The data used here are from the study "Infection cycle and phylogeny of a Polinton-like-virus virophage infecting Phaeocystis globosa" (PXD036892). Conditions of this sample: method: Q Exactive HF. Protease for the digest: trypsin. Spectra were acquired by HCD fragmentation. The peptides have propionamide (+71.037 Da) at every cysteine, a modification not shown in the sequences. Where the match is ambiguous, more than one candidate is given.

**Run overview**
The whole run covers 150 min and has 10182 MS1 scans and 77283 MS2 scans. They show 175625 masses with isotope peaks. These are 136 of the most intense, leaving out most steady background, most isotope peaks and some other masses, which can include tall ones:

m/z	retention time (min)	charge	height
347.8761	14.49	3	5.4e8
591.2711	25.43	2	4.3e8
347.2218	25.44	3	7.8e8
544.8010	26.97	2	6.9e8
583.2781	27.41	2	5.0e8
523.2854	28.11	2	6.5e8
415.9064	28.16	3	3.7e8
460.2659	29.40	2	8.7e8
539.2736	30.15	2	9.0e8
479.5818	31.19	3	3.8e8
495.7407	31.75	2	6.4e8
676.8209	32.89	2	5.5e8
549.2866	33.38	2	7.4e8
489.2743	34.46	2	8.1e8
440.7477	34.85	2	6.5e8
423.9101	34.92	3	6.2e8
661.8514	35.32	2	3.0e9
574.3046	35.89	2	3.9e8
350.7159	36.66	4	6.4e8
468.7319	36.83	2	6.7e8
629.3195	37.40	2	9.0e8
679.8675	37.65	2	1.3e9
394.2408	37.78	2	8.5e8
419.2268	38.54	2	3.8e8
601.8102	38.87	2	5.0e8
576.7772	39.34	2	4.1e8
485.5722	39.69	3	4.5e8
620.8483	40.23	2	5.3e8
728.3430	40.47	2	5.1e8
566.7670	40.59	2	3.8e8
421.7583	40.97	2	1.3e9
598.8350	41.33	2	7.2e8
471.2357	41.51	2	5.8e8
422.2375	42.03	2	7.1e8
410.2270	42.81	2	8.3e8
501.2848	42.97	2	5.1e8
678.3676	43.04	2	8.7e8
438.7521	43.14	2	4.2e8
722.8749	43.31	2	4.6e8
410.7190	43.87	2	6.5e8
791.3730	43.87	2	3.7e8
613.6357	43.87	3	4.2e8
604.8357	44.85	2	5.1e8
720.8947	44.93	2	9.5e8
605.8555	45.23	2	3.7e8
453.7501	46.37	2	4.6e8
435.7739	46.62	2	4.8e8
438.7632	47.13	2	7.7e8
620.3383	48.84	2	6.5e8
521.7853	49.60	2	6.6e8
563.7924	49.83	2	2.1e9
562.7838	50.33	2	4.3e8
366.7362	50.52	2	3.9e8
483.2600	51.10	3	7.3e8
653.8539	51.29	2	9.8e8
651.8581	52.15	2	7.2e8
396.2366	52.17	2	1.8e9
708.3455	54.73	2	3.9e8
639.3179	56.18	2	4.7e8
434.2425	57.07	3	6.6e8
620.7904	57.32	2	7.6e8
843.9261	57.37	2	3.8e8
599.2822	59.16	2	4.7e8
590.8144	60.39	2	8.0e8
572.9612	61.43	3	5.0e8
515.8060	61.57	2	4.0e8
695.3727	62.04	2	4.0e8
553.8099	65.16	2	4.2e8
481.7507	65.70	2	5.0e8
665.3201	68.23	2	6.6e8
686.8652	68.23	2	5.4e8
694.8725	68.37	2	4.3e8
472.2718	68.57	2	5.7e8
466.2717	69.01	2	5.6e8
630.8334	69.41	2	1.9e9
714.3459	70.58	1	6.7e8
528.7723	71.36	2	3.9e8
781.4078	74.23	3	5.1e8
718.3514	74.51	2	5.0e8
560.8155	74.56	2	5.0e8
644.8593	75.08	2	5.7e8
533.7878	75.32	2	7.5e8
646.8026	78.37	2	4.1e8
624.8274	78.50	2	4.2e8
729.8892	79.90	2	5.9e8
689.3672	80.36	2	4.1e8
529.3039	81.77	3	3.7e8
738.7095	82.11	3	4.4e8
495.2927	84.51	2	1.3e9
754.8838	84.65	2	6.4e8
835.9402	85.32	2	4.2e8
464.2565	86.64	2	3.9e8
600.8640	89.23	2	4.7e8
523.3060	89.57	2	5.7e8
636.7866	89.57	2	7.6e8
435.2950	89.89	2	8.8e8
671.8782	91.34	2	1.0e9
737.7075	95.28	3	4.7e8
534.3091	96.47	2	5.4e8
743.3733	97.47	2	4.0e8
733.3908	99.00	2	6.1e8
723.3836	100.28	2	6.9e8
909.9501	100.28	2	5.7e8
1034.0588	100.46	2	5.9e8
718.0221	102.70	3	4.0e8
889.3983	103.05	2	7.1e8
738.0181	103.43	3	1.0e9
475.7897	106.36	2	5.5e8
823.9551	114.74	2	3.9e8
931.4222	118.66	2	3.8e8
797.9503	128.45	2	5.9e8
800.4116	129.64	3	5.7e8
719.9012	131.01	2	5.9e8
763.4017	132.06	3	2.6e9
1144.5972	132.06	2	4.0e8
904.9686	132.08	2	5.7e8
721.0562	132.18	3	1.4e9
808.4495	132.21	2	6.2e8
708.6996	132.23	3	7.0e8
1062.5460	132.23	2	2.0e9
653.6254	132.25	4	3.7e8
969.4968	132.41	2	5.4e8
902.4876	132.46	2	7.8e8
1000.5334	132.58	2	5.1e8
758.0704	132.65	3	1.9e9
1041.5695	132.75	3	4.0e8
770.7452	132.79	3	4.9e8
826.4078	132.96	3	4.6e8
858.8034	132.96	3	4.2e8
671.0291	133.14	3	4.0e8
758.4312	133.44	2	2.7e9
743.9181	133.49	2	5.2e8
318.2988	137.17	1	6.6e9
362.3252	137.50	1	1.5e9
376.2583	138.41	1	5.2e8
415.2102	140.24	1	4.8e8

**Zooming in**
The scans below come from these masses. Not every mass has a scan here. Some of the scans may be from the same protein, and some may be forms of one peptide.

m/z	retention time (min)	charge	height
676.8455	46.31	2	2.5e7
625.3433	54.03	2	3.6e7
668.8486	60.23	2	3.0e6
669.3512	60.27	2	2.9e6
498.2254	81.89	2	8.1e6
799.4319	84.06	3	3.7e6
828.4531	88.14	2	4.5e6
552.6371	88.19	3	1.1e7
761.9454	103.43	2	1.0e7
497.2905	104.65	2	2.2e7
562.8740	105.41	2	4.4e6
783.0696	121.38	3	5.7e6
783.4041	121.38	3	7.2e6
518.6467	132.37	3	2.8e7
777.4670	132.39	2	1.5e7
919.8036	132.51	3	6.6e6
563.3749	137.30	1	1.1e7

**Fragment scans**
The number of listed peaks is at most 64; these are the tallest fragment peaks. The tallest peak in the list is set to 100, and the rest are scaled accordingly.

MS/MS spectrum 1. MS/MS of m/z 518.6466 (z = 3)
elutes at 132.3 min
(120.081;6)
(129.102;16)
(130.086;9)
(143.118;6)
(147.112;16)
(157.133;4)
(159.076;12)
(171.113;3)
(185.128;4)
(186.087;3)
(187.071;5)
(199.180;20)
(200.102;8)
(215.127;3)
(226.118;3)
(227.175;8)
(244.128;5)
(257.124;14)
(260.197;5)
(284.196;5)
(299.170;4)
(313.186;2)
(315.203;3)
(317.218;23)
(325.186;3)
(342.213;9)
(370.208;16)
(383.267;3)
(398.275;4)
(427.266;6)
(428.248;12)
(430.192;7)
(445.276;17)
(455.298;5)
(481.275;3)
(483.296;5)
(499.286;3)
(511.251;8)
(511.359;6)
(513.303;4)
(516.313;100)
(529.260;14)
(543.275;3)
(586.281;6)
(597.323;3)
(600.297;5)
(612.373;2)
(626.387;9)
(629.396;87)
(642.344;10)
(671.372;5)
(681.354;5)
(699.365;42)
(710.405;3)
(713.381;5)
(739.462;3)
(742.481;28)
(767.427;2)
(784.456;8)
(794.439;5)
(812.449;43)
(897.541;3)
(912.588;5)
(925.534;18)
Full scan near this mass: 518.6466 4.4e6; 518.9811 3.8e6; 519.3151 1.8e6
Candidate sequences: {"DADKVIGLLIAQGIK": "99%"}
Fragment matches:
(120.081;6) ?
(129.102;16) y1-18
(130.086;9) y1-17
(143.118;6) internal IG-28
(147.112;16) y1
(157.133;4) internal IA-28
(159.076;12) a2
(171.113;3) internal IG
(185.128;4) internal IA
(186.087;3) internal QG
(187.071;5) b2
(199.180;20) internal LL-28
(200.102;8) internal AQ
(215.127;3) ?
(226.118;3) ?
(227.175;8) internal LL
(244.128;5) internal DK
(257.124;14) internal AQG
(260.197;5) y2
(284.196;5) internal IGL
(299.170;4) internal QGI
(313.186;2) internal IAQ
(315.203;3) y6(2+)
(317.218;23) y3
(325.186;3) ?
(342.213;9) ?
(370.208;16) internal IAQG
(383.267;3) internal VIGL
(398.275;4) internal KVIG
(427.266;6) y4-18
(428.248;12) y4-17
(430.192;7) b4
(445.276;17) y4
(455.298;5) ?
(481.275;3) ?
(483.296;5) ?
(499.286;3) y5-17
(511.251;8) b5-18
(511.359;6) ?
(513.303;4) ?
(516.313;100) y5
(529.260;14) b5
(543.275;3) ?
(586.281;6) ?
(597.323;3) ?
(600.297;5) ?
(612.373;2) y6-17
(626.387;9) ?
(629.396;87) y6
(642.344;10) b6
(671.372;5) a7
(681.354;5) b7-18
(699.365;42) b7
(710.405;3) ?
(713.381;5) ?
(739.462;3) ?
(742.481;28) y7
(767.427;2) ?
(784.456;8) a8
(794.439;5) b8-18
(812.449;43) b8
(897.541;3) a9
(912.588;5) y9
(925.534;18) b9

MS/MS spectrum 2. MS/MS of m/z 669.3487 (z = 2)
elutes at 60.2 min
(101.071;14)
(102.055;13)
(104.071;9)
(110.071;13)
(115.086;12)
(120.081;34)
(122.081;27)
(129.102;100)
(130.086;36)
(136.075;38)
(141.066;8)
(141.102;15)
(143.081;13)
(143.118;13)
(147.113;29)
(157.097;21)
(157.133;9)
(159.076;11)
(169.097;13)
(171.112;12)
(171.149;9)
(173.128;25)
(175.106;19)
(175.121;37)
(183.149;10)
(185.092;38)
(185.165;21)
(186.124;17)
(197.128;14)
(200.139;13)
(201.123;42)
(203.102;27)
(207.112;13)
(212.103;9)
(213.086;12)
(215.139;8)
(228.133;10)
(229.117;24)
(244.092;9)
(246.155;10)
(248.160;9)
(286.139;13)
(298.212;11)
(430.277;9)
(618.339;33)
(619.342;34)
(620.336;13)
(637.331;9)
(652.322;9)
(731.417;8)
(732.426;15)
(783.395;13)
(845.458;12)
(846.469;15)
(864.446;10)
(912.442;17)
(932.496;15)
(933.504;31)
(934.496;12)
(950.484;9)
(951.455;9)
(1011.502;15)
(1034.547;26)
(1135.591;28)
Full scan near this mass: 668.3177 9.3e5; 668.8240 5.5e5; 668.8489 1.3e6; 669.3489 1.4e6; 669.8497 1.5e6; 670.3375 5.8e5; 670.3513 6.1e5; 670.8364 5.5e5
Candidate sequences: {"TTTTSNLGMALAR picked at isotope +1": "99%"}
Fragment matches:
(101.071;14) ?
(102.055;13) ?
(104.071;9) ?
(110.071;13) ?
(115.086;12) ?
(120.081;34) ?
(122.081;27) ?
(129.102;100) ?
(130.086;36) ?
(136.075;38) ?
(141.066;8) ?
(141.102;15) ?
(143.081;13) ?
(143.118;13) ?
(147.113;29) ?
(157.097;21) ?
(157.133;9) ?
(159.076;11) ?
(169.097;13) ?
(171.112;12) ?
(171.149;9) ?
(173.128;25) ?
(175.106;19) a2
(175.121;37) y1
(183.149;10) ?
(185.092;38) b2-18
(185.165;21) ?
(186.124;17) ?
(197.128;14) ?
(200.139;13) ?
(201.123;42) ?
(203.102;27) b2
(207.112;13) ?
(212.103;9) ?
(213.086;12) ?
(215.139;8) ?
(228.133;10) ?
(229.117;24) ?
(244.092;9) ?
(246.155;10) y2
(248.160;9) ?
(286.139;13) b3-18
(298.212;11) ?
(430.277;9) y4
(618.339;33) y6
(619.342;34) y6 M+1
(620.336;13) ?
(637.331;9) ?
(652.322;9) ?
(731.417;8) y7
(732.426;15) y7 M+1
(783.395;13) ?
(845.458;12) y8
(846.469;15) ?
(864.446;10) ?
(912.442;17) ?
(932.496;15) y9
(933.504;31) y9 M+1
(934.496;12) ?
(950.484;9) ?
(951.455;9) ?
(1011.502;15) ?
(1034.547;26) ?
(1135.591;28) ?

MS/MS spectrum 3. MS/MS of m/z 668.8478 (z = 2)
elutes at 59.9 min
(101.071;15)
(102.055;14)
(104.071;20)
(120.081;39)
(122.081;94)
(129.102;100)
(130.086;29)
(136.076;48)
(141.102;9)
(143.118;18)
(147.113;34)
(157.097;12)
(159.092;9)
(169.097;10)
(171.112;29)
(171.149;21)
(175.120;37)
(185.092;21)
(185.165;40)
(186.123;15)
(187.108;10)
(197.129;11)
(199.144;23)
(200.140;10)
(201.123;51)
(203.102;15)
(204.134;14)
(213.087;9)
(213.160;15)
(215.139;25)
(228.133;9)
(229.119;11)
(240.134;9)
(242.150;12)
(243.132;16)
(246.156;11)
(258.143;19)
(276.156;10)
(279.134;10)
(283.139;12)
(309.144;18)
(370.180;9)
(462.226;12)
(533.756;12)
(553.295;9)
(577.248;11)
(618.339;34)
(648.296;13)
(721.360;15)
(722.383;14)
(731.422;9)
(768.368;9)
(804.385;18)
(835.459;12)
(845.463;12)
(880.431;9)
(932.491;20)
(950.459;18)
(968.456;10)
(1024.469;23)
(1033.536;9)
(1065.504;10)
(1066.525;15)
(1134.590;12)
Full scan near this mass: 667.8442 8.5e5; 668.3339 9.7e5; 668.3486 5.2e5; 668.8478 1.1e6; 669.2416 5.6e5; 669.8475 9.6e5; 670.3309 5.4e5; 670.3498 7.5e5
Candidate sequences: {"TTTTSNLGMALAR": "99%"}
Fragment matches:
(101.071;15) ?
(102.055;14) ?
(104.071;20) ?
(120.081;39) ?
(122.081;94) ?
(129.102;100) ?
(130.086;29) ?
(136.076;48) ?
(141.102;9) ?
(143.118;18) ?
(147.113;34) ?
(157.097;12) ?
(159.092;9) ?
(169.097;10) ?
(171.112;29) ?
(171.149;21) ?
(175.120;37) y1
(185.092;21) b2-18
(185.165;40) ?
(186.123;15) ?
(187.108;10) ?
(197.129;11) ?
(199.144;23) ?
(200.140;10) ?
(201.123;51) ?
(203.102;15) b2
(204.134;14) ?
(213.087;9) ?
(213.160;15) ?
(215.139;25) ?
(228.133;9) ?
(229.119;11) ?
(240.134;9) ?
(242.150;12) ?
(243.132;16) ?
(246.156;11) y2
(258.143;19) ?
(276.156;10) a3
(279.134;10) ?
(283.139;12) ?
(309.144;18) ?
(370.180;9) ?
(462.226;12) ?
(533.756;12) ?
(553.295;9) ?
(577.248;11) ?
(618.339;34) y6
(648.296;13) ?
(721.360;15) ?
(722.383;14) ?
(731.422;9) y7
(768.368;9) ?
(804.385;18) ?
(835.459;12) ?
(845.463;12) y8
(880.431;9) ?
(932.491;20) y9
(950.459;18) ?
(968.456;10) ?
(1024.469;23) ?
(1033.536;9) y10
(1065.504;10) ?
(1066.525;15) ?
(1134.590;12) y11

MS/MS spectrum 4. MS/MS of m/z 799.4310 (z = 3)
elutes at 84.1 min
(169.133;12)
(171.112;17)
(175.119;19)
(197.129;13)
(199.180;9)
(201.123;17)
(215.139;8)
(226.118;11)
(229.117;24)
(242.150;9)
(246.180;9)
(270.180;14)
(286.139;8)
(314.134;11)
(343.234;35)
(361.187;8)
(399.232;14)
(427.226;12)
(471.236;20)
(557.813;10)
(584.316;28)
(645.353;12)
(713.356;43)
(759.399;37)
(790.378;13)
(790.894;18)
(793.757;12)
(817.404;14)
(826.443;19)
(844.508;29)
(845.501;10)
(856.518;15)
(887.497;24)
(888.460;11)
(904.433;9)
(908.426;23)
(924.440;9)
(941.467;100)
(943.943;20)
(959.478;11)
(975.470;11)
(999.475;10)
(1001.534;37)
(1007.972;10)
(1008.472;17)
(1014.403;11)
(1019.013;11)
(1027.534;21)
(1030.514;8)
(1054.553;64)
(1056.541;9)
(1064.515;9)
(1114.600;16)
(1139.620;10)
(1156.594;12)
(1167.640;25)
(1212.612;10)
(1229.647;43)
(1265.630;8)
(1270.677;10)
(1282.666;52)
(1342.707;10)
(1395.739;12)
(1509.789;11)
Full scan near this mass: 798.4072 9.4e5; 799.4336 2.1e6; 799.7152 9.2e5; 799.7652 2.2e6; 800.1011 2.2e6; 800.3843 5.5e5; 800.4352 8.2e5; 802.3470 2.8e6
Candidate sequences: {"RLEGQEIDLIDLNKNSTNPVK": "99%"}
Fragment matches:
(169.133;12) internal PV-28
(171.112;17) ?
(175.119;19) ?
(197.129;13) internal PV
(199.180;9) ?
(201.123;17) internal ID-28
(215.139;8) ?
(226.118;11) ?
(229.117;24) internal ID
(242.150;9) ?
(246.180;9) y2
(270.180;14) ?
(286.139;8) ?
(314.134;11) ?
(343.234;35) y3
(361.187;8) ?
(399.232;14) b3
(427.226;12) ?
(471.236;20) b8(2+)
(557.813;10) y10(2+)
(584.316;28) b5
(645.353;12) y6
(713.356;43) b6
(759.399;37) y7
(790.378;13) ?
(790.894;18) ?
(793.757;12) precursor-17(3+)
(817.404;14) ?
(826.443;19) b7
(844.508;29) ?
(845.501;10) ?
(856.518;15) ?
(887.497;24) y8
(888.460;11) ?
(904.433;9) ?
(908.426;23) ?
(924.440;9) b8-17
(941.467;100) b8
(943.943;20) ?
(959.478;11) ?
(975.470;11) ?
(999.475;10) ?
(1001.534;37) y9
(1007.972;10) ?
(1008.472;17) ?
(1014.403;11) ?
(1019.013;11) b18-17(2+)
(1027.534;21) b18(2+)
(1030.514;8) ?
(1054.553;64) b9
(1056.541;9) ?
(1064.515;9) ?
(1114.600;16) y10
(1139.620;10) ?
(1156.594;12) ?
(1167.640;25) b10
(1212.612;10) y11-17
(1229.647;43) y11
(1265.630;8) b11-17
(1270.677;10) ?
(1282.666;52) b11
(1342.707;10) y12
(1395.739;12) b12
(1509.789;11) b13

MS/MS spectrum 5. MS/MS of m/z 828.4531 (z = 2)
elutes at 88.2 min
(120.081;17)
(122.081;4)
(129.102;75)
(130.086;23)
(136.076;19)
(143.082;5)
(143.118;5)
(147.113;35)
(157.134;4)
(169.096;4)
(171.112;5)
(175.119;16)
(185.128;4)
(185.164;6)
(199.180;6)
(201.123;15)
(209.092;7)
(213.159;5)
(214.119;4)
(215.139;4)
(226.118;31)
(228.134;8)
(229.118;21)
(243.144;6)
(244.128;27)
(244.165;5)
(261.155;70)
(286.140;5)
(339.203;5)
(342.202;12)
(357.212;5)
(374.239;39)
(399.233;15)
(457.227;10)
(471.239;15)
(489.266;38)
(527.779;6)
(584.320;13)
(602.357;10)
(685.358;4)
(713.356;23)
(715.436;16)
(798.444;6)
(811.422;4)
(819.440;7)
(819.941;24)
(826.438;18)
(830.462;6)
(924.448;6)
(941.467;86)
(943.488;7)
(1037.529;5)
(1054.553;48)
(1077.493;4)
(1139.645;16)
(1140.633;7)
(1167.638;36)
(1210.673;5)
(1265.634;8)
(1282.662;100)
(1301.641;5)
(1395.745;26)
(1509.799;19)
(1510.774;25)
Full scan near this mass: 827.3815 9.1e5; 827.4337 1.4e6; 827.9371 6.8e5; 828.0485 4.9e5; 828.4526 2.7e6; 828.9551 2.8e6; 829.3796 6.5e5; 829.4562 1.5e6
Compared with scan 4, the neutral mass is about 740.38 Da lighter. Recurring here: that scan's b7, b8, b8(2+), b9, b10, b11, b12 and b13. Moved by the same mass: that scan's y8 to 147.113 (y1 here), y9 to 261.155 (y2 here), y11 to 489.266 (y4 here).
Candidate sequences: {"RLEGQEIDLIDLNK": "99%"}
Fragment matches:
(120.081;17) ?
(122.081;4) ?
(129.102;75) y1-18
(130.086;23) y1-17
(136.076;19) ?
(143.082;5) ?
(143.118;5) ?
(147.113;35) y1
(157.134;4) ?
(169.096;4) ?
(171.112;5) ?
(175.119;16) ?
(185.128;4) ?
(185.164;6) ?
(199.180;6) ?
(201.123;15) internal ID-28
(209.092;7) ?
(213.159;5) ?
(214.119;4) ?
(215.139;4) ?
(226.118;31) ?
(228.134;8) internal LN
(229.118;21) internal ID
(243.144;6) y2-18
(244.128;27) y2-17
(244.165;5) ?
(261.155;70) y2
(286.140;5) ?
(339.203;5) ?
(342.202;12) internal IDL
(357.212;5) y3-17
(374.239;39) y3
(399.233;15) b3
(457.227;10) internal DLID
(471.239;15) b8(2+)
(489.266;38) y4
(527.779;6) b9(2+)
(584.320;13) b5
(602.357;10) y5
(685.358;4) a6
(713.356;23) b6
(715.436;16) y6
(798.444;6) a7
(811.422;4) ?
(819.440;7) precursor-18(2+)
(819.941;24) precursor-17(2+)
(826.438;18) b7
(830.462;6) y7
(924.448;6) b8-17
(941.467;86) b8
(943.488;7) ?
(1037.529;5) b9-17
(1054.553;48) b9
(1077.493;4) ?
(1139.645;16) a10
(1140.633;7) ?
(1167.638;36) b10
(1210.673;5) ?
(1265.634;8) b11-17
(1282.662;100) b11
(1301.641;5) ?
(1395.745;26) b12
(1509.799;19) b13
(1510.774;25) ?

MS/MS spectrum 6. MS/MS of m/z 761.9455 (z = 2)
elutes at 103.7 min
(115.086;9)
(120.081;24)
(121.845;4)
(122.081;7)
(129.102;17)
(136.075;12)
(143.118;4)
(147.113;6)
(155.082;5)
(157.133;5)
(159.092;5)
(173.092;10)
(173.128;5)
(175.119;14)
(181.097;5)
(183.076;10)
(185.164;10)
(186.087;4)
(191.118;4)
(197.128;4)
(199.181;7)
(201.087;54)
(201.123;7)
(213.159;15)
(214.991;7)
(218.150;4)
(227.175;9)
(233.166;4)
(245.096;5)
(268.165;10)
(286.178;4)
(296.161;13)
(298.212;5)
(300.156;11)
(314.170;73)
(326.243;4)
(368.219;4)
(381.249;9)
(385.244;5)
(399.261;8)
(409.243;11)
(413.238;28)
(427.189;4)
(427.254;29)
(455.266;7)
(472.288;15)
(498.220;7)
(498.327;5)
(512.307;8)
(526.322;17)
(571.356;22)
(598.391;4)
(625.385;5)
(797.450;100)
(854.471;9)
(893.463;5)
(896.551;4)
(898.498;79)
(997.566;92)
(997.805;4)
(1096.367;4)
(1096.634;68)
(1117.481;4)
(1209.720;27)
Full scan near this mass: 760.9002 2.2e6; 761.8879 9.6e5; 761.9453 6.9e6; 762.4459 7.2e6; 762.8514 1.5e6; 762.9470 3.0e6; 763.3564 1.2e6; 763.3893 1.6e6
Candidate sequences: {"EAIIVVTPEVPSIR": "65%", "EALIVVTPEVPSIR": "35%"}
Fragment matches, assuming the first:
(115.086;9) ?
(120.081;24) ?
(121.845;4) ?
(122.081;7) ?
(129.102;17) ?
(136.075;12) ?
(143.118;4) ?
(147.113;6) ?
(155.082;5) ?
(157.133;5) ?
(159.092;5) ?
(173.092;10) a2
(173.128;5) internal VT-28
(175.119;14) y1
(181.097;5) ?
(183.076;10) b2-18
(185.164;10) internal IV-28
(186.087;4) ?
(191.118;4) ?
(197.128;4) internal VP
(199.181;7) internal II-28
(201.087;54) b2
(201.123;7) internal VT
(213.159;15) internal IV
(214.991;7) ?
(218.150;4) ?
(227.175;9) internal II
(233.166;4) ?
(245.096;5) ?
(268.165;10) ?
(286.178;4) a3
(296.161;13) b3-18
(298.212;5) internal AII
(300.156;11) ?
(314.170;73) b3
(326.243;4) internal IIV
(368.219;4) ?
(381.249;9) ?
(385.244;5) ?
(399.261;8) a4
(409.243;11) b4-18
(413.238;28) ?
(427.189;4) ?
(427.254;29) b4
(455.266;7) ?
(472.288;15) y4
(498.220;7) ?
(498.327;5) a5
(512.307;8) ?
(526.322;17) b5
(571.356;22) y5
(598.391;4) ?
(625.385;5) b6
(797.450;100) y7
(854.471;9) ?
(893.463;5) ?
(896.551;4) ?
(898.498;79) y8
(997.566;92) y9
(997.805;4) ?
(1096.367;4) ?
(1096.634;68) y10
(1117.481;4) ?
(1209.720;27) y11

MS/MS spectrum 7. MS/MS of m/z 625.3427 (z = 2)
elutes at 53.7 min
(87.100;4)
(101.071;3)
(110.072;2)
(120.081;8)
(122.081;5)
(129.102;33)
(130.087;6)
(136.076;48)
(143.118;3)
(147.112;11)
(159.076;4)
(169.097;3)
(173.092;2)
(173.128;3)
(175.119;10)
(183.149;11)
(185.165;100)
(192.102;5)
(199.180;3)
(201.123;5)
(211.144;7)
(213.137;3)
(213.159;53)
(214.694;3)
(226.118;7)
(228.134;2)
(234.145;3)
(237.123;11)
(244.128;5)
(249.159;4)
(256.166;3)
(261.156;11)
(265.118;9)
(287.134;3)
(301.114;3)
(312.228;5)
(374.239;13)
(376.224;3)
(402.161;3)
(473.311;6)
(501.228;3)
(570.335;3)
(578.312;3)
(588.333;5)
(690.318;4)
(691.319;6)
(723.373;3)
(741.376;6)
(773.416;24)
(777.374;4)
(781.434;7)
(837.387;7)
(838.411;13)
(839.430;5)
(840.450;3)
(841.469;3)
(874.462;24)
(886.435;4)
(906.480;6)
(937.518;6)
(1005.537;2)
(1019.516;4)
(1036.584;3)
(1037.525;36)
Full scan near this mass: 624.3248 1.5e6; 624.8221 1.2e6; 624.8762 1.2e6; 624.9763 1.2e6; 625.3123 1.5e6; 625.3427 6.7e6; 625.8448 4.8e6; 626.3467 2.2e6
Candidate sequences: {"VIYTGQDVLNK": "99%"}
Fragment matches:
(87.100;4) ?
(101.071;3) imm. Q
(110.072;2) ?
(120.081;8) ?
(122.081;5) ?
(129.102;33) y1-18
(130.087;6) y1-17
(136.076;48) imm. Y
(143.118;3) ?
(147.112;11) y1
(159.076;4) internal TG
(169.097;3) ?
(173.092;2) ?
(173.128;3) ?
(175.119;10) ?
(183.149;11) ?
(185.165;100) a2
(192.102;5) ?
(199.180;3) ?
(201.123;5) ?
(211.144;7) ?
(213.137;3) ?
(213.159;53) b2
(214.694;3) ?
(226.118;7) ?
(228.134;2) internal LN
(234.145;3) ?
(237.123;11) internal YT-28
(244.128;5) y2-17
(249.159;4) ?
(256.166;3) ?
(261.156;11) y2
(265.118;9) internal YT
(287.134;3) internal TGQ
(301.114;3) internal GQD
(312.228;5) ?
(374.239;13) y3
(376.224;3) b3
(402.161;3) internal TGQD
(473.311;6) y4
(501.228;3) ?
(570.335;3) ?
(578.312;3) ?
(588.333;5) y5
(690.318;4) ?
(691.319;6) ?
(723.373;3) ?
(741.376;6) ?
(773.416;24) y7
(777.374;4) b7
(781.434;7) ?
(837.387;7) ?
(838.411;13) ?
(839.430;5) ?
(840.450;3) ?
(841.469;3) ?
(874.462;24) y8
(886.435;4) ?
(906.480;6) ?
(937.518;6) ?
(1005.537;2) ?
(1019.516;4) y9-18
(1036.584;3) ?
(1037.525;36) y9

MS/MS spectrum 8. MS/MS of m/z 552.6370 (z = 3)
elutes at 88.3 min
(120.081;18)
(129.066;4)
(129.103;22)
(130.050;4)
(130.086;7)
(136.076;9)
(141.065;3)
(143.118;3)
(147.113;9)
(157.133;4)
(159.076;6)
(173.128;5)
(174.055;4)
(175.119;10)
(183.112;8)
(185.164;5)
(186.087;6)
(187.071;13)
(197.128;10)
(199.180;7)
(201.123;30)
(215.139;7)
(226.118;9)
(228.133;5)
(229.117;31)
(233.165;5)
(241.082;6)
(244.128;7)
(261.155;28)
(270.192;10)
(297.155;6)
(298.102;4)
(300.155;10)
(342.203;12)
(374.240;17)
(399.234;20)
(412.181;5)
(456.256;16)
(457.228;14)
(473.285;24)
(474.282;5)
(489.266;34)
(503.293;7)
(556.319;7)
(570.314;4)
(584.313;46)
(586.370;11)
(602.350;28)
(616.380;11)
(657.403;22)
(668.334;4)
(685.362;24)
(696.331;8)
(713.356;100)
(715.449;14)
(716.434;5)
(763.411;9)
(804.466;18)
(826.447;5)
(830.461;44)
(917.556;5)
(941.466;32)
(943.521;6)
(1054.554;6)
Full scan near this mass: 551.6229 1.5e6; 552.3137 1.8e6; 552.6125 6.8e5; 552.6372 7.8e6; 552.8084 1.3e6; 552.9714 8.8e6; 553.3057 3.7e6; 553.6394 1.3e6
Same neutral mass as scan 5, at another charge and at about the same time. Recurring here: scan 5's b8, b9, y1, y2, y3, y4, y5 and y7.
Candidate sequences: {"RLEGQEIDLIDLNK": "99%"}
Fragment matches:
(120.081;18) ?
(129.066;4) ?
(129.103;22) y1-18
(130.050;4) ?
(130.086;7) y1-17
(136.076;9) ?
(141.065;3) ?
(143.118;3) ?
(147.113;9) y1
(157.133;4) ?
(159.076;6) ?
(173.128;5) ?
(174.055;4) ?
(175.119;10) ?
(183.112;8) ?
(185.164;5) ?
(186.087;6) internal GQ
(187.071;13) ?
(197.128;10) ?
(199.180;7) ?
(201.123;30) internal ID-28
(215.139;7) ?
(226.118;9) ?
(228.133;5) internal LN
(229.117;31) internal ID
(233.165;5) ?
(241.082;6) ?
(244.128;7) y2-17
(261.155;28) y2
(270.192;10) b2
(297.155;6) ?
(298.102;4) ?
(300.155;10) ?
(342.203;12) internal IDL
(374.240;17) y3
(399.234;20) b3
(412.181;5) ?
(456.256;16) b4
(457.228;14) internal DLID
(473.285;24) ?
(474.282;5) ?
(489.266;34) y4
(503.293;7) ?
(556.319;7) a5
(570.314;4) ?
(584.313;46) b5
(586.370;11) ?
(602.350;28) y5
(616.380;11) ?
(657.403;22) ?
(668.334;4) ?
(685.362;24) a6
(696.331;8) b6-17
(713.356;100) b6
(715.449;14) ?
(716.434;5) ?
(763.411;9) ?
(804.466;18) ?
(826.447;5) b7
(830.461;44) y7
(917.556;5) ?
(941.466;32) b8
(943.521;6) ?
(1054.554;6) b9
Likely also present: GELFAIQVAR (2+), giving 175.119 (y1), 187.071 (b2), 300.155 (b3), 473.285 (y4), 586.370 (y5), 657.403 (y6), 804.466 (y7), 917.556 (y8)

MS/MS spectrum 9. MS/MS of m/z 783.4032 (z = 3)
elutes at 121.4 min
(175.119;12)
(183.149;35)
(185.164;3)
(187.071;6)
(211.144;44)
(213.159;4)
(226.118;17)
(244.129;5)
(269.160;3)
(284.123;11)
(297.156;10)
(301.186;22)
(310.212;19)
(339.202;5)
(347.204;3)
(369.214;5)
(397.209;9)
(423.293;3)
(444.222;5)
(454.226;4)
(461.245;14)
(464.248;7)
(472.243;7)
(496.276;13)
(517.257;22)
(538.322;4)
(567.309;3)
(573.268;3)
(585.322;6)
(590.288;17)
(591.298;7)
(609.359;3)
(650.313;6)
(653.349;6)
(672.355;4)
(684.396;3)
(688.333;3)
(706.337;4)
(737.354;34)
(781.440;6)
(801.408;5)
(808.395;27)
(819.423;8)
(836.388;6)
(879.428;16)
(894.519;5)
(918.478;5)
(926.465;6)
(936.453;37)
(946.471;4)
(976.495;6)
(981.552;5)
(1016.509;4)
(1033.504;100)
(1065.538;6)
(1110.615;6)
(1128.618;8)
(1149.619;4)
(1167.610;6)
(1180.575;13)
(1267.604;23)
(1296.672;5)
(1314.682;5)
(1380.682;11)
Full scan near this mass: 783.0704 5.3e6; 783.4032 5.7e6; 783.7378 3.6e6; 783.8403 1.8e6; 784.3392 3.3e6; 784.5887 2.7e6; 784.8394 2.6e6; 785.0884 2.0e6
Candidate sequences: {"GEPLVLDDKLSFPGAAFENTAR picked at isotope +1": "99%"}
Fragment matches:
(175.119;12) y1
(183.149;35) internal PL-28
(185.164;3) internal LV-28
(187.071;6) b2
(211.144;44) internal PL
(213.159;4) internal LV
(226.118;17) internal PGA
(244.129;5) internal DK
(269.160;3) ?
(284.123;11) b3
(297.156;10) internal PGAA
(301.186;22) ?
(310.212;19) internal PLV
(339.202;5) ?
(347.204;3) y3
(369.214;5) a4
(397.209;9) b4
(423.293;3) internal PLVL
(444.222;5) y4-17
(454.226;4) ?
(461.245;14) y4
(464.248;7) ?
(472.243;7) internal LDDK
(496.276;13) b5
(517.257;22) y10(2+)
(538.322;4) internal PLVLD
(567.309;3) ?
(573.268;3) y5-17
(585.322;6) ?
(590.288;17) y5
(591.298;7) ?
(609.359;3) b6
(650.313;6) ?
(653.349;6) internal PLVLDD
(672.355;4) ?
(684.396;3) ?
(688.333;3) ?
(706.337;4) ?
(737.354;34) y6
(781.440;6) ?
(801.408;5) ?
(808.395;27) y7
(819.423;8) ?
(836.388;6) ?
(879.428;16) y8
(894.519;5) ?
(918.478;5) ?
(926.465;6) y17(2+)
(936.453;37) y9
(946.471;4) ?
(976.495;6) ?
(981.552;5) ?
(1016.509;4) ?
(1033.504;100) y10
(1065.538;6) ?
(1110.615;6) ?
(1128.618;8) ?
(1149.619;4) b11-18
(1167.610;6) b11
(1180.575;13) y11
(1267.604;23) y12
(1296.672;5) b12-18
(1314.682;5) b12
(1380.682;11) y13

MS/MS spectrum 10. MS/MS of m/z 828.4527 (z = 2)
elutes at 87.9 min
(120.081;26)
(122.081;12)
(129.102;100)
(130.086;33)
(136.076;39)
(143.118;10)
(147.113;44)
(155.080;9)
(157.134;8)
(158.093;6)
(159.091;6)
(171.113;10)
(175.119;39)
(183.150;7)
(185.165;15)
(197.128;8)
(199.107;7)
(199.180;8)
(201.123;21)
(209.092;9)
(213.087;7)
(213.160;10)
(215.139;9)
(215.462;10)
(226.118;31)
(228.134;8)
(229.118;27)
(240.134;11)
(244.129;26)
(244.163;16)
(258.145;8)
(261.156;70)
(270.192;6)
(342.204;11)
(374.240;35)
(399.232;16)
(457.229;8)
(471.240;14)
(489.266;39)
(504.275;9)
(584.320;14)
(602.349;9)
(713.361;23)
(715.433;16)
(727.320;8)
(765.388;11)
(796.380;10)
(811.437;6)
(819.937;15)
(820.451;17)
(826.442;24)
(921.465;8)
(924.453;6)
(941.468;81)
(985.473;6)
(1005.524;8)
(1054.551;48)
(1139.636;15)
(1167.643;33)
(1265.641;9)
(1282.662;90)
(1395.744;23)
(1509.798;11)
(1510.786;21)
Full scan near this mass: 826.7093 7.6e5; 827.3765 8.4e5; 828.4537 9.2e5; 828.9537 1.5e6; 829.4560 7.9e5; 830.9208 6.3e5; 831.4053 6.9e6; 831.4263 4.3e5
The same precursor as scan 5 and at about the same time. The peaks in common include scan 5's b12, b13, y1, y2, y3, y4, y5 and y6.
Candidate sequences: {"RLEGQEIDLIDLNK": "99%"}
Fragment matches:
(120.081;26) ?
(122.081;12) ?
(129.102;100) y1-18
(130.086;33) y1-17
(136.076;39) ?
(143.118;10) ?
(147.113;44) y1
(155.080;9) ?
(157.134;8) ?
(158.093;6) ?
(159.091;6) ?
(171.113;10) ?
(175.119;39) ?
(183.150;7) ?
(185.165;15) ?
(197.128;8) ?
(199.107;7) ?
(199.180;8) ?
(201.123;21) internal ID-28
(209.092;9) ?
(213.087;7) ?
(213.160;10) ?
(215.139;9) ?
(215.462;10) ?
(226.118;31) ?
(228.134;8) internal LN
(229.118;27) internal ID
(240.134;11) ?
(244.129;26) y2-17
(244.163;16) ?
(258.145;8) ?
(261.156;70) y2
(270.192;6) b2
(342.204;11) internal IDL
(374.240;35) y3
(399.232;16) b3
(457.229;8) internal DLID
(471.240;14) b8(2+)
(489.266;39) y4
(504.275;9) ?
(584.320;14) b5
(602.349;9) y5
(713.361;23) b6
(715.433;16) y6
(727.320;8) ?
(765.388;11) ?
(796.380;10) ?
(811.437;6) ?
(819.937;15) precursor-17(2+)
(820.451;17) ?
(826.442;24) b7
(921.465;8) ?
(924.453;6) ?
(941.468;81) b8
(985.473;6) ?
(1005.524;8) ?
(1054.551;48) b9
(1139.636;15) a10
(1167.643;33) b10
(1265.641;9) b11-17
(1282.662;90) b11
(1395.744;23) b12
(1509.798;11) b13
(1510.786;21) ?

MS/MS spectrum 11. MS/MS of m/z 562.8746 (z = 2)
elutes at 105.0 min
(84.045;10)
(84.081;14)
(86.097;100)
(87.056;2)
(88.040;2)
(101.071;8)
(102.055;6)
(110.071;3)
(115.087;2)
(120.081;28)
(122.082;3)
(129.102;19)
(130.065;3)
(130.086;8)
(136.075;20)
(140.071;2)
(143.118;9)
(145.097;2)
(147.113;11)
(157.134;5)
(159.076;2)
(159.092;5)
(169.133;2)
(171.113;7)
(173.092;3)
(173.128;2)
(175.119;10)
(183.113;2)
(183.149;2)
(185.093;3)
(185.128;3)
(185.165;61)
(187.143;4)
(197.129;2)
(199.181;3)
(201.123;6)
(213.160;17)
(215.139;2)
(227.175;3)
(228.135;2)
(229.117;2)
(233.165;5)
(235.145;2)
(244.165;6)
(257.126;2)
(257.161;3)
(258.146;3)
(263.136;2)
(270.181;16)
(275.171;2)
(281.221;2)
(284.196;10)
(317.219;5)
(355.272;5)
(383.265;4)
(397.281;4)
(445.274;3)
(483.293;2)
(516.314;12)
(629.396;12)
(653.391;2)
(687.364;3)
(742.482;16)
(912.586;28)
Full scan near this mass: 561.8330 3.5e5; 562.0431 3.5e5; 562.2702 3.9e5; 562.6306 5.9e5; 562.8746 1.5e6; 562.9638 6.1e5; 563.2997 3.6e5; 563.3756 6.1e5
Compared with scan 1, the neutral mass is about 429.18 Da lighter. Recurring here: that scan's y1, y3, y4, y5, y6, y7 and y9. Moved by the same mass: scan 1's b6 to 213.160 (b2 here), b7 to 270.181 (b3 here), b8 to 383.265 (b4 here).
Candidate sequences: {"VIGLLIAQGIK": "99%"}
Fragment matches:
(84.045;10) imm. Q-17
(84.081;14) imm. K-17
(86.097;100) imm. L/I
(87.056;2) ?
(88.040;2) ?
(101.071;8) imm. Q
(102.055;6) ?
(110.071;3) ?
(115.087;2) ?
(120.081;28) ?
(122.082;3) ?
(129.102;19) y1-18
(130.065;3) ?
(130.086;8) y1-17
(136.075;20) ?
(140.071;2) ?
(143.118;9) internal IG-28
(145.097;2) ?
(147.113;11) y1
(157.134;5) internal IA-28
(159.076;2) ?
(159.092;5) ?
(169.133;2) ?
(171.113;7) internal IG
(173.092;3) ?
(173.128;2) ?
(175.119;10) ?
(183.113;2) ?
(183.149;2) ?
(185.093;3) ?
(185.128;3) internal IA
(185.165;61) a2
(187.143;4) ?
(197.129;2) ?
(199.181;3) internal LL-28
(201.123;6) ?
(213.160;17) b2
(215.139;2) ?
(227.175;3) internal LL
(228.135;2) ?
(229.117;2) ?
(233.165;5) ?
(235.145;2) ?
(244.165;6) ?
(257.126;2) internal AQG
(257.161;3) ?
(258.146;3) ?
(263.136;2) ?
(270.181;16) b3
(275.171;2) ?
(281.221;2) ?
(284.196;10) internal IGL
(317.219;5) y3
(355.272;5) a4
(383.265;4) b4
(397.281;4) internal IGLL
(445.274;3) y4
(483.293;2) ?
(516.314;12) y5
(629.396;12) y6
(653.391;2) ?
(687.364;3) ?
(742.482;16) y7
(912.586;28) y9

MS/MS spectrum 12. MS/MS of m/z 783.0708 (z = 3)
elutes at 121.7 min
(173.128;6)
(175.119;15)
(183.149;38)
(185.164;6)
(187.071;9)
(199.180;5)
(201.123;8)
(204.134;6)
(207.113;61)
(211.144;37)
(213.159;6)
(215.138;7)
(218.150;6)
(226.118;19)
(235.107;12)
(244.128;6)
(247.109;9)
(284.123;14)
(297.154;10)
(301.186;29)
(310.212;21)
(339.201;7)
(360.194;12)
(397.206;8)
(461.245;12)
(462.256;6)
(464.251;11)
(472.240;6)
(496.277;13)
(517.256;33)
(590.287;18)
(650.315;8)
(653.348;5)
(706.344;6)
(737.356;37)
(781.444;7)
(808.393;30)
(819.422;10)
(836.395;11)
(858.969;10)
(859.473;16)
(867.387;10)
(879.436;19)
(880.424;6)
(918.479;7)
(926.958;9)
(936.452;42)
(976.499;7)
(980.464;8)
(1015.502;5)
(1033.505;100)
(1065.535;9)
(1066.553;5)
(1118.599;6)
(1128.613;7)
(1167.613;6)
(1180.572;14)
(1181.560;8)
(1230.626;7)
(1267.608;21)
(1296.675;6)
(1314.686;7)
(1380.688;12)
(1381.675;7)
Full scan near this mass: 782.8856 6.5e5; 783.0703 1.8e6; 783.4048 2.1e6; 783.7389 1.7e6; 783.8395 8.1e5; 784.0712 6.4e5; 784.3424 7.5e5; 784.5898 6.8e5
Candidate sequences: {"GEPLVLDDKLSFPGAAFENTAR": "99%"}
Fragment matches:
(173.128;6) internal LS-28
(175.119;15) y1
(183.149;38) internal PL-28
(185.164;6) internal LV-28
(187.071;9) b2
(199.180;5) ?
(201.123;8) internal LS
(204.134;6) ?
(207.113;61) internal SF-28
(211.144;37) internal PL
(213.159;6) internal LV
(215.138;7) ?
(218.150;6) ?
(226.118;19) internal PGA
(235.107;12) internal SF
(244.128;6) internal DK
(247.109;9) ?
(284.123;14) b3
(297.154;10) internal PGAA
(301.186;29) ?
(310.212;21) internal PLV
(339.201;7) ?
(360.194;12) ?
(397.206;8) b4
(461.245;12) y4
(462.256;6) ?
(464.251;11) ?
(472.240;6) internal LDDK
(496.277;13) b5
(517.256;33) y10(2+)
(590.287;18) y5
(650.315;8) ?
(653.348;5) internal PLVLDD
(706.344;6) ?
(737.356;37) y6
(781.444;7) ?
(808.393;30) y7
(819.422;10) ?
(836.395;11) ?
(858.969;10) ?
(859.473;16) ?
(867.387;10) ?
(879.436;19) y8
(880.424;6) ?
(918.479;7) ?
(926.958;9) ?
(936.452;42) y9
(976.499;7) ?
(980.464;8) ?
(1015.502;5) y10-18
(1033.505;100) y10
(1065.535;9) ?
(1066.553;5) ?
(1118.599;6) ?
(1128.613;7) ?
(1167.613;6) b11
(1180.572;14) y11
(1181.560;8) ?
(1230.626;7) ?
(1267.608;21) y12
(1296.675;6) b12-18
(1314.686;7) b12
(1380.688;12) y13
(1381.675;7) ?

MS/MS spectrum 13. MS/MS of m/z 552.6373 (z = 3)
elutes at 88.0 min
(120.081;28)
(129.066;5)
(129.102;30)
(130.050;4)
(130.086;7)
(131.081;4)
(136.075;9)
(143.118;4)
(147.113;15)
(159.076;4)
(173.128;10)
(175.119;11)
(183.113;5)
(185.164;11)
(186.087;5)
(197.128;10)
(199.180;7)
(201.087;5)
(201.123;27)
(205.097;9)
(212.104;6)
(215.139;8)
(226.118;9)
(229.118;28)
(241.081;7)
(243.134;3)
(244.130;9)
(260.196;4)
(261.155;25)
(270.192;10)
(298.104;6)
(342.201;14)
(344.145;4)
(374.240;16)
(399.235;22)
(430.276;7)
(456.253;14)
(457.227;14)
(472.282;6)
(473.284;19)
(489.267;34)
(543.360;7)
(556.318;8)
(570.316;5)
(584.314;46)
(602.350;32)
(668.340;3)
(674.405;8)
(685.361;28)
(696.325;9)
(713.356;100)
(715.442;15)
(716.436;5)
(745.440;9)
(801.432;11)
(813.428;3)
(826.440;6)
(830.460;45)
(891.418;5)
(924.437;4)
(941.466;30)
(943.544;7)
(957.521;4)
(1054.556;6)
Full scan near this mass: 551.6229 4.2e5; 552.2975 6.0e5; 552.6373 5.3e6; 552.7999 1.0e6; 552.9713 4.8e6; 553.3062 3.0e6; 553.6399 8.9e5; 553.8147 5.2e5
Same neutral mass as scan 10, at another charge and at about the same time. Shared peaks include scan 10's b7, b8, b9, y1, y2, y3, y4 and y5.
Candidate sequences: {"RLEGQEIDLIDLNK": "99%"}
Fragment matches:
(120.081;28) ?
(129.066;5) ?
(129.102;30) y1-18
(130.050;4) ?
(130.086;7) y1-17
(131.081;4) y2(2+)
(136.075;9) ?
(143.118;4) ?
(147.113;15) y1
(159.076;4) ?
(173.128;10) ?
(175.119;11) ?
(183.113;5) ?
(185.164;11) ?
(186.087;5) internal GQ
(197.128;10) ?
(199.180;7) ?
(201.087;5) ?
(201.123;27) internal ID-28
(205.097;9) ?
(212.104;6) ?
(215.139;8) internal LE-28
(226.118;9) ?
(229.118;28) internal ID
(241.081;7) ?
(243.134;3) internal LE
(244.130;9) y2-17
(260.196;4) ?
(261.155;25) y2
(270.192;10) b2
(298.104;6) ?
(342.201;14) internal IDL
(344.145;4) ?
(374.240;16) y3
(399.235;22) b3
(430.276;7) ?
(456.253;14) b4
(457.227;14) internal DLID
(472.282;6) ?
(473.284;19) ?
(489.267;34) y4
(543.360;7) ?
(556.318;8) a5
(570.316;5) ?
(584.314;46) b5
(602.350;32) y5
(668.340;3) ?
(674.405;8) ?
(685.361;28) a6
(696.325;9) b6-17
(713.356;100) b6
(715.442;15) ?
(716.436;5) ?
(745.440;9) ?
(801.432;11) ?
(813.428;3) y7-17
(826.440;6) b7
(830.460;45) y7
(891.418;5) ?
(924.437;4) b8-17
(941.466;30) b8
(943.544;7) y8
(957.521;4) ?
(1054.556;6) b9

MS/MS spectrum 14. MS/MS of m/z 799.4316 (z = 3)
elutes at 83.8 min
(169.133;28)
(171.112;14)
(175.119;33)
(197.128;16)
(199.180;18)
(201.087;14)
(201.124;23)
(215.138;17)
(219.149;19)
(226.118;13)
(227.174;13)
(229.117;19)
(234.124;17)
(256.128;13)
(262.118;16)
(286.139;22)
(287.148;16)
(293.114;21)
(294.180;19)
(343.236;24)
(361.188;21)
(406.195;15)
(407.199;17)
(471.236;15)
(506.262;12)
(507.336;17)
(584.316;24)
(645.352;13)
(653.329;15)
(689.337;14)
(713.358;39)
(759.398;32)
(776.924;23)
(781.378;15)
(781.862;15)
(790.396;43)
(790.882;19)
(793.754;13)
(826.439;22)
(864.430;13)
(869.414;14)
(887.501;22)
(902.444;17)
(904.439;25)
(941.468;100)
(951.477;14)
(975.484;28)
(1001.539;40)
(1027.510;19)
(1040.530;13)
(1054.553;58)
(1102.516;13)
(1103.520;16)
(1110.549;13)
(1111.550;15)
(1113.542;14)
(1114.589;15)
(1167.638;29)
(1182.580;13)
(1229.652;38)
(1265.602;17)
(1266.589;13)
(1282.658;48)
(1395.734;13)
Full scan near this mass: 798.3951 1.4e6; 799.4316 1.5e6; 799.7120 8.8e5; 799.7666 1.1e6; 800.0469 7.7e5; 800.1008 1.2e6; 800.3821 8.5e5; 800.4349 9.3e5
Same precursor as scan 4 and at about the same time. The peaks in common include scan 4's b11, b12, y3, y6, y7, y8, y9 and y11.
Candidate sequences: {"RLEGQEIDLIDLNKNSTNPVK": "99%"}
Fragment matches:
(169.133;28) internal PV-28
(171.112;14) ?
(175.119;33) ?
(197.128;16) internal PV
(199.180;18) internal LI-28
(201.087;14) ?
(201.124;23) internal ID-28
(215.138;17) ?
(219.149;19) ?
(226.118;13) ?
(227.174;13) internal LI
(229.117;19) internal ID
(234.124;17) ?
(256.128;13) ?
(262.118;16) ?
(286.139;22) ?
(287.148;16) ?
(293.114;21) ?
(294.180;19) ?
(343.236;24) y3
(361.188;21) ?
(406.195;15) ?
(407.199;17) ?
(471.236;15) b8(2+)
(506.262;12) ?
(507.336;17) ?
(584.316;24) b5
(645.352;13) y6
(653.329;15) ?
(689.337;14) ?
(713.358;39) b6
(759.398;32) y7
(776.924;23) y14-18(2+)
(781.378;15) ?
(781.862;15) ?
(790.396;43) ?
(790.882;19) ?
(793.754;13) precursor-17(3+)
(826.439;22) b7
(864.430;13) ?
(869.414;14) ?
(887.501;22) y8
(902.444;17) ?
(904.439;25) ?
(941.468;100) b8
(951.477;14) ?
(975.484;28) ?
(1001.539;40) y9
(1027.510;19) b18(2+)
(1040.530;13) ?
(1054.553;58) b9
(1102.516;13) ?
(1103.520;16) ?
(1110.549;13) ?
(1111.550;15) ?
(1113.542;14) ?
(1114.589;15) ?
(1167.638;29) b10
(1182.580;13) ?
(1229.652;38) y11
(1265.602;17) ?
(1266.589;13) ?
(1282.658;48) b11
(1395.734;13) b12

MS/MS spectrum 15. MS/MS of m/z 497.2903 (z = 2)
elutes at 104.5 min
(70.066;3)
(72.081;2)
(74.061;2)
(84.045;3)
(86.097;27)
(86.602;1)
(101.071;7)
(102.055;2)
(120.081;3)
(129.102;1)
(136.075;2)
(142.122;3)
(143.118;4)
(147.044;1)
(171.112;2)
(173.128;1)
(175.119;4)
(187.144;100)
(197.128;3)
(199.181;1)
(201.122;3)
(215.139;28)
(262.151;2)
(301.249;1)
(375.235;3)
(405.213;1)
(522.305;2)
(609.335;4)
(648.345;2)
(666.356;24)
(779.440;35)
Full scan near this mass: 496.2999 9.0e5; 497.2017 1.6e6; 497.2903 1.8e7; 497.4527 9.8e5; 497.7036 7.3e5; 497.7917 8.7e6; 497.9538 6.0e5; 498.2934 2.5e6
Candidate sequences: {"TILGSFLSR": "99%"}
Fragment matches:
(70.066;3) ?
(72.081;2) ?
(74.061;2) a1
(84.045;3) ?
(86.097;27) imm. L/I
(86.602;1) ?
(101.071;7) ?
(102.055;2) ?
(120.081;3) imm. F
(129.102;1) ?
(136.075;2) ?
(142.122;3) ?
(143.118;4) internal LG-28
(147.044;1) ?
(171.112;2) internal LG
(173.128;1) internal LS-28
(175.119;4) y1
(187.144;100) a2
(197.128;3) b2-18
(199.181;1) ?
(201.122;3) internal LS
(215.139;28) b2
(262.151;2) y2
(301.249;1) ?
(375.235;3) y3
(405.213;1) internal LGSF
(522.305;2) y4
(609.335;4) y5
(648.345;2) y6-18
(666.356;24) y6
(779.440;35) y7

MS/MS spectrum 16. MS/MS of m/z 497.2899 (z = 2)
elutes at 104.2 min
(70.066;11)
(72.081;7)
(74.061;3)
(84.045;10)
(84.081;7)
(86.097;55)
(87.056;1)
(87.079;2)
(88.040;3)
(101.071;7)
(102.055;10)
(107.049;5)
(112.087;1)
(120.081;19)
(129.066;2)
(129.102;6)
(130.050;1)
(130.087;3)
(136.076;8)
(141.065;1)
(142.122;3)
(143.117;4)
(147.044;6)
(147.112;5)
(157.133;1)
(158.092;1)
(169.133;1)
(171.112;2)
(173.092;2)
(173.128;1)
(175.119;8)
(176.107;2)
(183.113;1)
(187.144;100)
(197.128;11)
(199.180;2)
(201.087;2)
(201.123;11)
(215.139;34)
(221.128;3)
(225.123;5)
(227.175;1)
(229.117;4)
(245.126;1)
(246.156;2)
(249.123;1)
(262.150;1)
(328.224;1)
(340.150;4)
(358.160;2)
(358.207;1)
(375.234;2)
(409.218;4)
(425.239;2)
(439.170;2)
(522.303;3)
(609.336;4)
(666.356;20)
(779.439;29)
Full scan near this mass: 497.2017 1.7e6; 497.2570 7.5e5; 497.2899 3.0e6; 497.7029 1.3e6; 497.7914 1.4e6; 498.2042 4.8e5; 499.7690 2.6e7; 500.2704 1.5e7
Same precursor as scan 15 and at about the same time. Shared peaks include that scan's b2, y1, y2, y3, y4, y5, y6 and y7.
Candidate sequences: {"TILGSFLSR": "99%"}
Fragment matches:
(70.066;11) ?
(72.081;7) ?
(74.061;3) a1
(84.045;10) ?
(84.081;7) ?
(86.097;55) imm. L/I
(87.056;1) ?
(87.079;2) ?
(88.040;3) ?
(101.071;7) ?
(102.055;10) ?
(107.049;5) ?
(112.087;1) imm. R-17
(120.081;19) imm. F
(129.066;2) ?
(129.102;6) ?
(130.050;1) ?
(130.087;3) ?
(136.076;8) ?
(141.065;1) ?
(142.122;3) ?
(143.117;4) internal LG-28
(147.044;6) ?
(147.112;5) ?
(157.133;1) ?
(158.092;1) y1-17
(169.133;1) ?
(171.112;2) internal LG
(173.092;2) ?
(173.128;1) internal LS-28
(175.119;8) y1
(176.107;2) ?
(183.113;1) internal LS-18
(187.144;100) a2
(197.128;11) b2-18
(199.180;2) internal IL-28
(201.087;2) ?
(201.123;11) internal LS
(215.139;34) b2
(221.128;3) ?
(225.123;5) ?
(227.175;1) internal IL
(229.117;4) ?
(245.126;1) y2-17
(246.156;2) ?
(249.123;1) ?
(262.150;1) y2
(328.224;1) b3
(340.150;4) ?
(358.160;2) ?
(358.207;1) y3-17
(375.234;2) y3
(409.218;4) ?
(425.239;2) ?
(439.170;2) ?
(522.303;3) y4
(609.336;4) y5
(666.356;20) y6
(779.439;29) y7

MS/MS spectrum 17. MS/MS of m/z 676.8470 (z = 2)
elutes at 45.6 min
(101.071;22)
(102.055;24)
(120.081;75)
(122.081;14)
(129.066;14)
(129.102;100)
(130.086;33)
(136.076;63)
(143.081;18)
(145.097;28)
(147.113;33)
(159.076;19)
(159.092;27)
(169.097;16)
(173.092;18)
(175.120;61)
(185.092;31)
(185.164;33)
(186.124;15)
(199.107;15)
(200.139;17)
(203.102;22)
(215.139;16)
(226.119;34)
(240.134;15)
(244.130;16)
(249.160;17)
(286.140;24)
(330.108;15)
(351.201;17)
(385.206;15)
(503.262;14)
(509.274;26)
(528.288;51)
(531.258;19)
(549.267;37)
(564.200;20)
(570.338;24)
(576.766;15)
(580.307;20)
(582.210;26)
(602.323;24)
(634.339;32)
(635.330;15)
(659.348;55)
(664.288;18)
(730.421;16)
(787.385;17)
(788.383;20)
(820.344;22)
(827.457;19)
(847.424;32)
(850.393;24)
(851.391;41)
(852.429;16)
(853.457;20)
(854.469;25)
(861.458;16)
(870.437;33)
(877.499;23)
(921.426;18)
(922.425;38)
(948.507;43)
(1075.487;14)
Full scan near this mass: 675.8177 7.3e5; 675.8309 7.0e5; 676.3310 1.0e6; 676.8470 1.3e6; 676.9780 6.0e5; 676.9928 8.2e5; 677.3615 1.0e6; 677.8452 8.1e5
Relative to scan 3, the neutral mass is about 16.00 Da heavier. Recurring here: that scan's b2 and y1. Moved by the same mass: scan 3's y6 to 634.339, y8 to 861.458, y9 to 948.507.
Candidate sequences: {"TTTTSNLGM[Oxidation]ALAR": "90%"}
Fragment matches:
(101.071;22) ?
(102.055;24) ?
(120.081;75) ?
(122.081;14) ?
(129.066;14) ?
(129.102;100) ?
(130.086;33) ?
(136.076;63) ?
(143.081;18) ?
(145.097;28) ?
(147.113;33) ?
(159.076;19) ?
(159.092;27) ?
(169.097;16) ?
(173.092;18) ?
(175.120;61) y1
(185.092;31) b2-18
(185.164;33) ?
(186.124;15) ?
(199.107;15) ?
(200.139;17) ?
(203.102;22) b2
(215.139;16) ?
(226.119;34) ?
(240.134;15) ?
(244.130;16) ?
(249.160;17) ?
(286.140;24) b3-18
(330.108;15) ?
(351.201;17) ?
(385.206;15) ?
(503.262;14) ?
(509.274;26) ?
(528.288;51) ?
(531.258;19) ?
(549.267;37) ?
(564.200;20) ?
(570.338;24) y6-64
(576.766;15) ?
(580.307;20) ?
(582.210;26) ?
(602.323;24) ?
(634.339;32) y6
(635.330;15) ?
(659.348;55) ?
(664.288;18) ?
(730.421;16) ?
(787.385;17) ?
(788.383;20) ?
(820.344;22) ?
(827.457;19) ?
(847.424;32) ?
(850.393;24) ?
(851.391;41) ?
(852.429;16) ?
(853.457;20) ?
(854.469;25) ?
(861.458;16) y8
(870.437;33) ?
(877.499;23) ?
(921.426;18) ?
(922.425;38) ?
(948.507;43) y9
(1075.487;14) ?

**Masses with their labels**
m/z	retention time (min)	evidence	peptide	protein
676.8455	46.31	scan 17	TTTTSNLGM[Oxidation]ALAR	minD
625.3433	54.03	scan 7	VIYTGQDVLNK	minD
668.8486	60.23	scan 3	TTTTSNLGMALAR	minD
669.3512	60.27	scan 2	TTTTSNLGMALAR picked at isotope +1	minD
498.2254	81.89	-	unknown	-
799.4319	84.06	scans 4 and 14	RLEGQEIDLIDLNKNSTNPVK	minD
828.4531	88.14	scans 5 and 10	RLEGQEIDLIDLNK	minD
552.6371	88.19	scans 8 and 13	RLEGQEIDLIDLNK	minD
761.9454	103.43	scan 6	EAIIVVTPEVPSIR (I or L uncertain)	minD
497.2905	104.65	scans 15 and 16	TILGSFLSR	minD
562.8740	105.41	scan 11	VIGLLIAQGIK	minD
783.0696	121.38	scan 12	GEPLVLDDKLSFPGAAFENTAR	minD
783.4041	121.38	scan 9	GEPLVLDDKLSFPGAAFENTAR picked at isotope +1	minD
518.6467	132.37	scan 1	DADKVIGLLIAQGIK	minD
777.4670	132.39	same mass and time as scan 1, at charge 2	DADKVIGLLIAQGIK	minD
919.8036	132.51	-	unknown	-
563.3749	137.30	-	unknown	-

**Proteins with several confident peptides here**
- Scans 1, 2, 3, 4, 5, 6, 7, 8, 9, 10, 11, 12, 13, 14, 15, 16 and 17: 9 peptides of Putative septum site-determining protein MinD (minD, R9ZVS1, Phaeocystis globosa). These scans cover residues 17-29, 56-66, 137-165 and 215-266 of its 273 residues.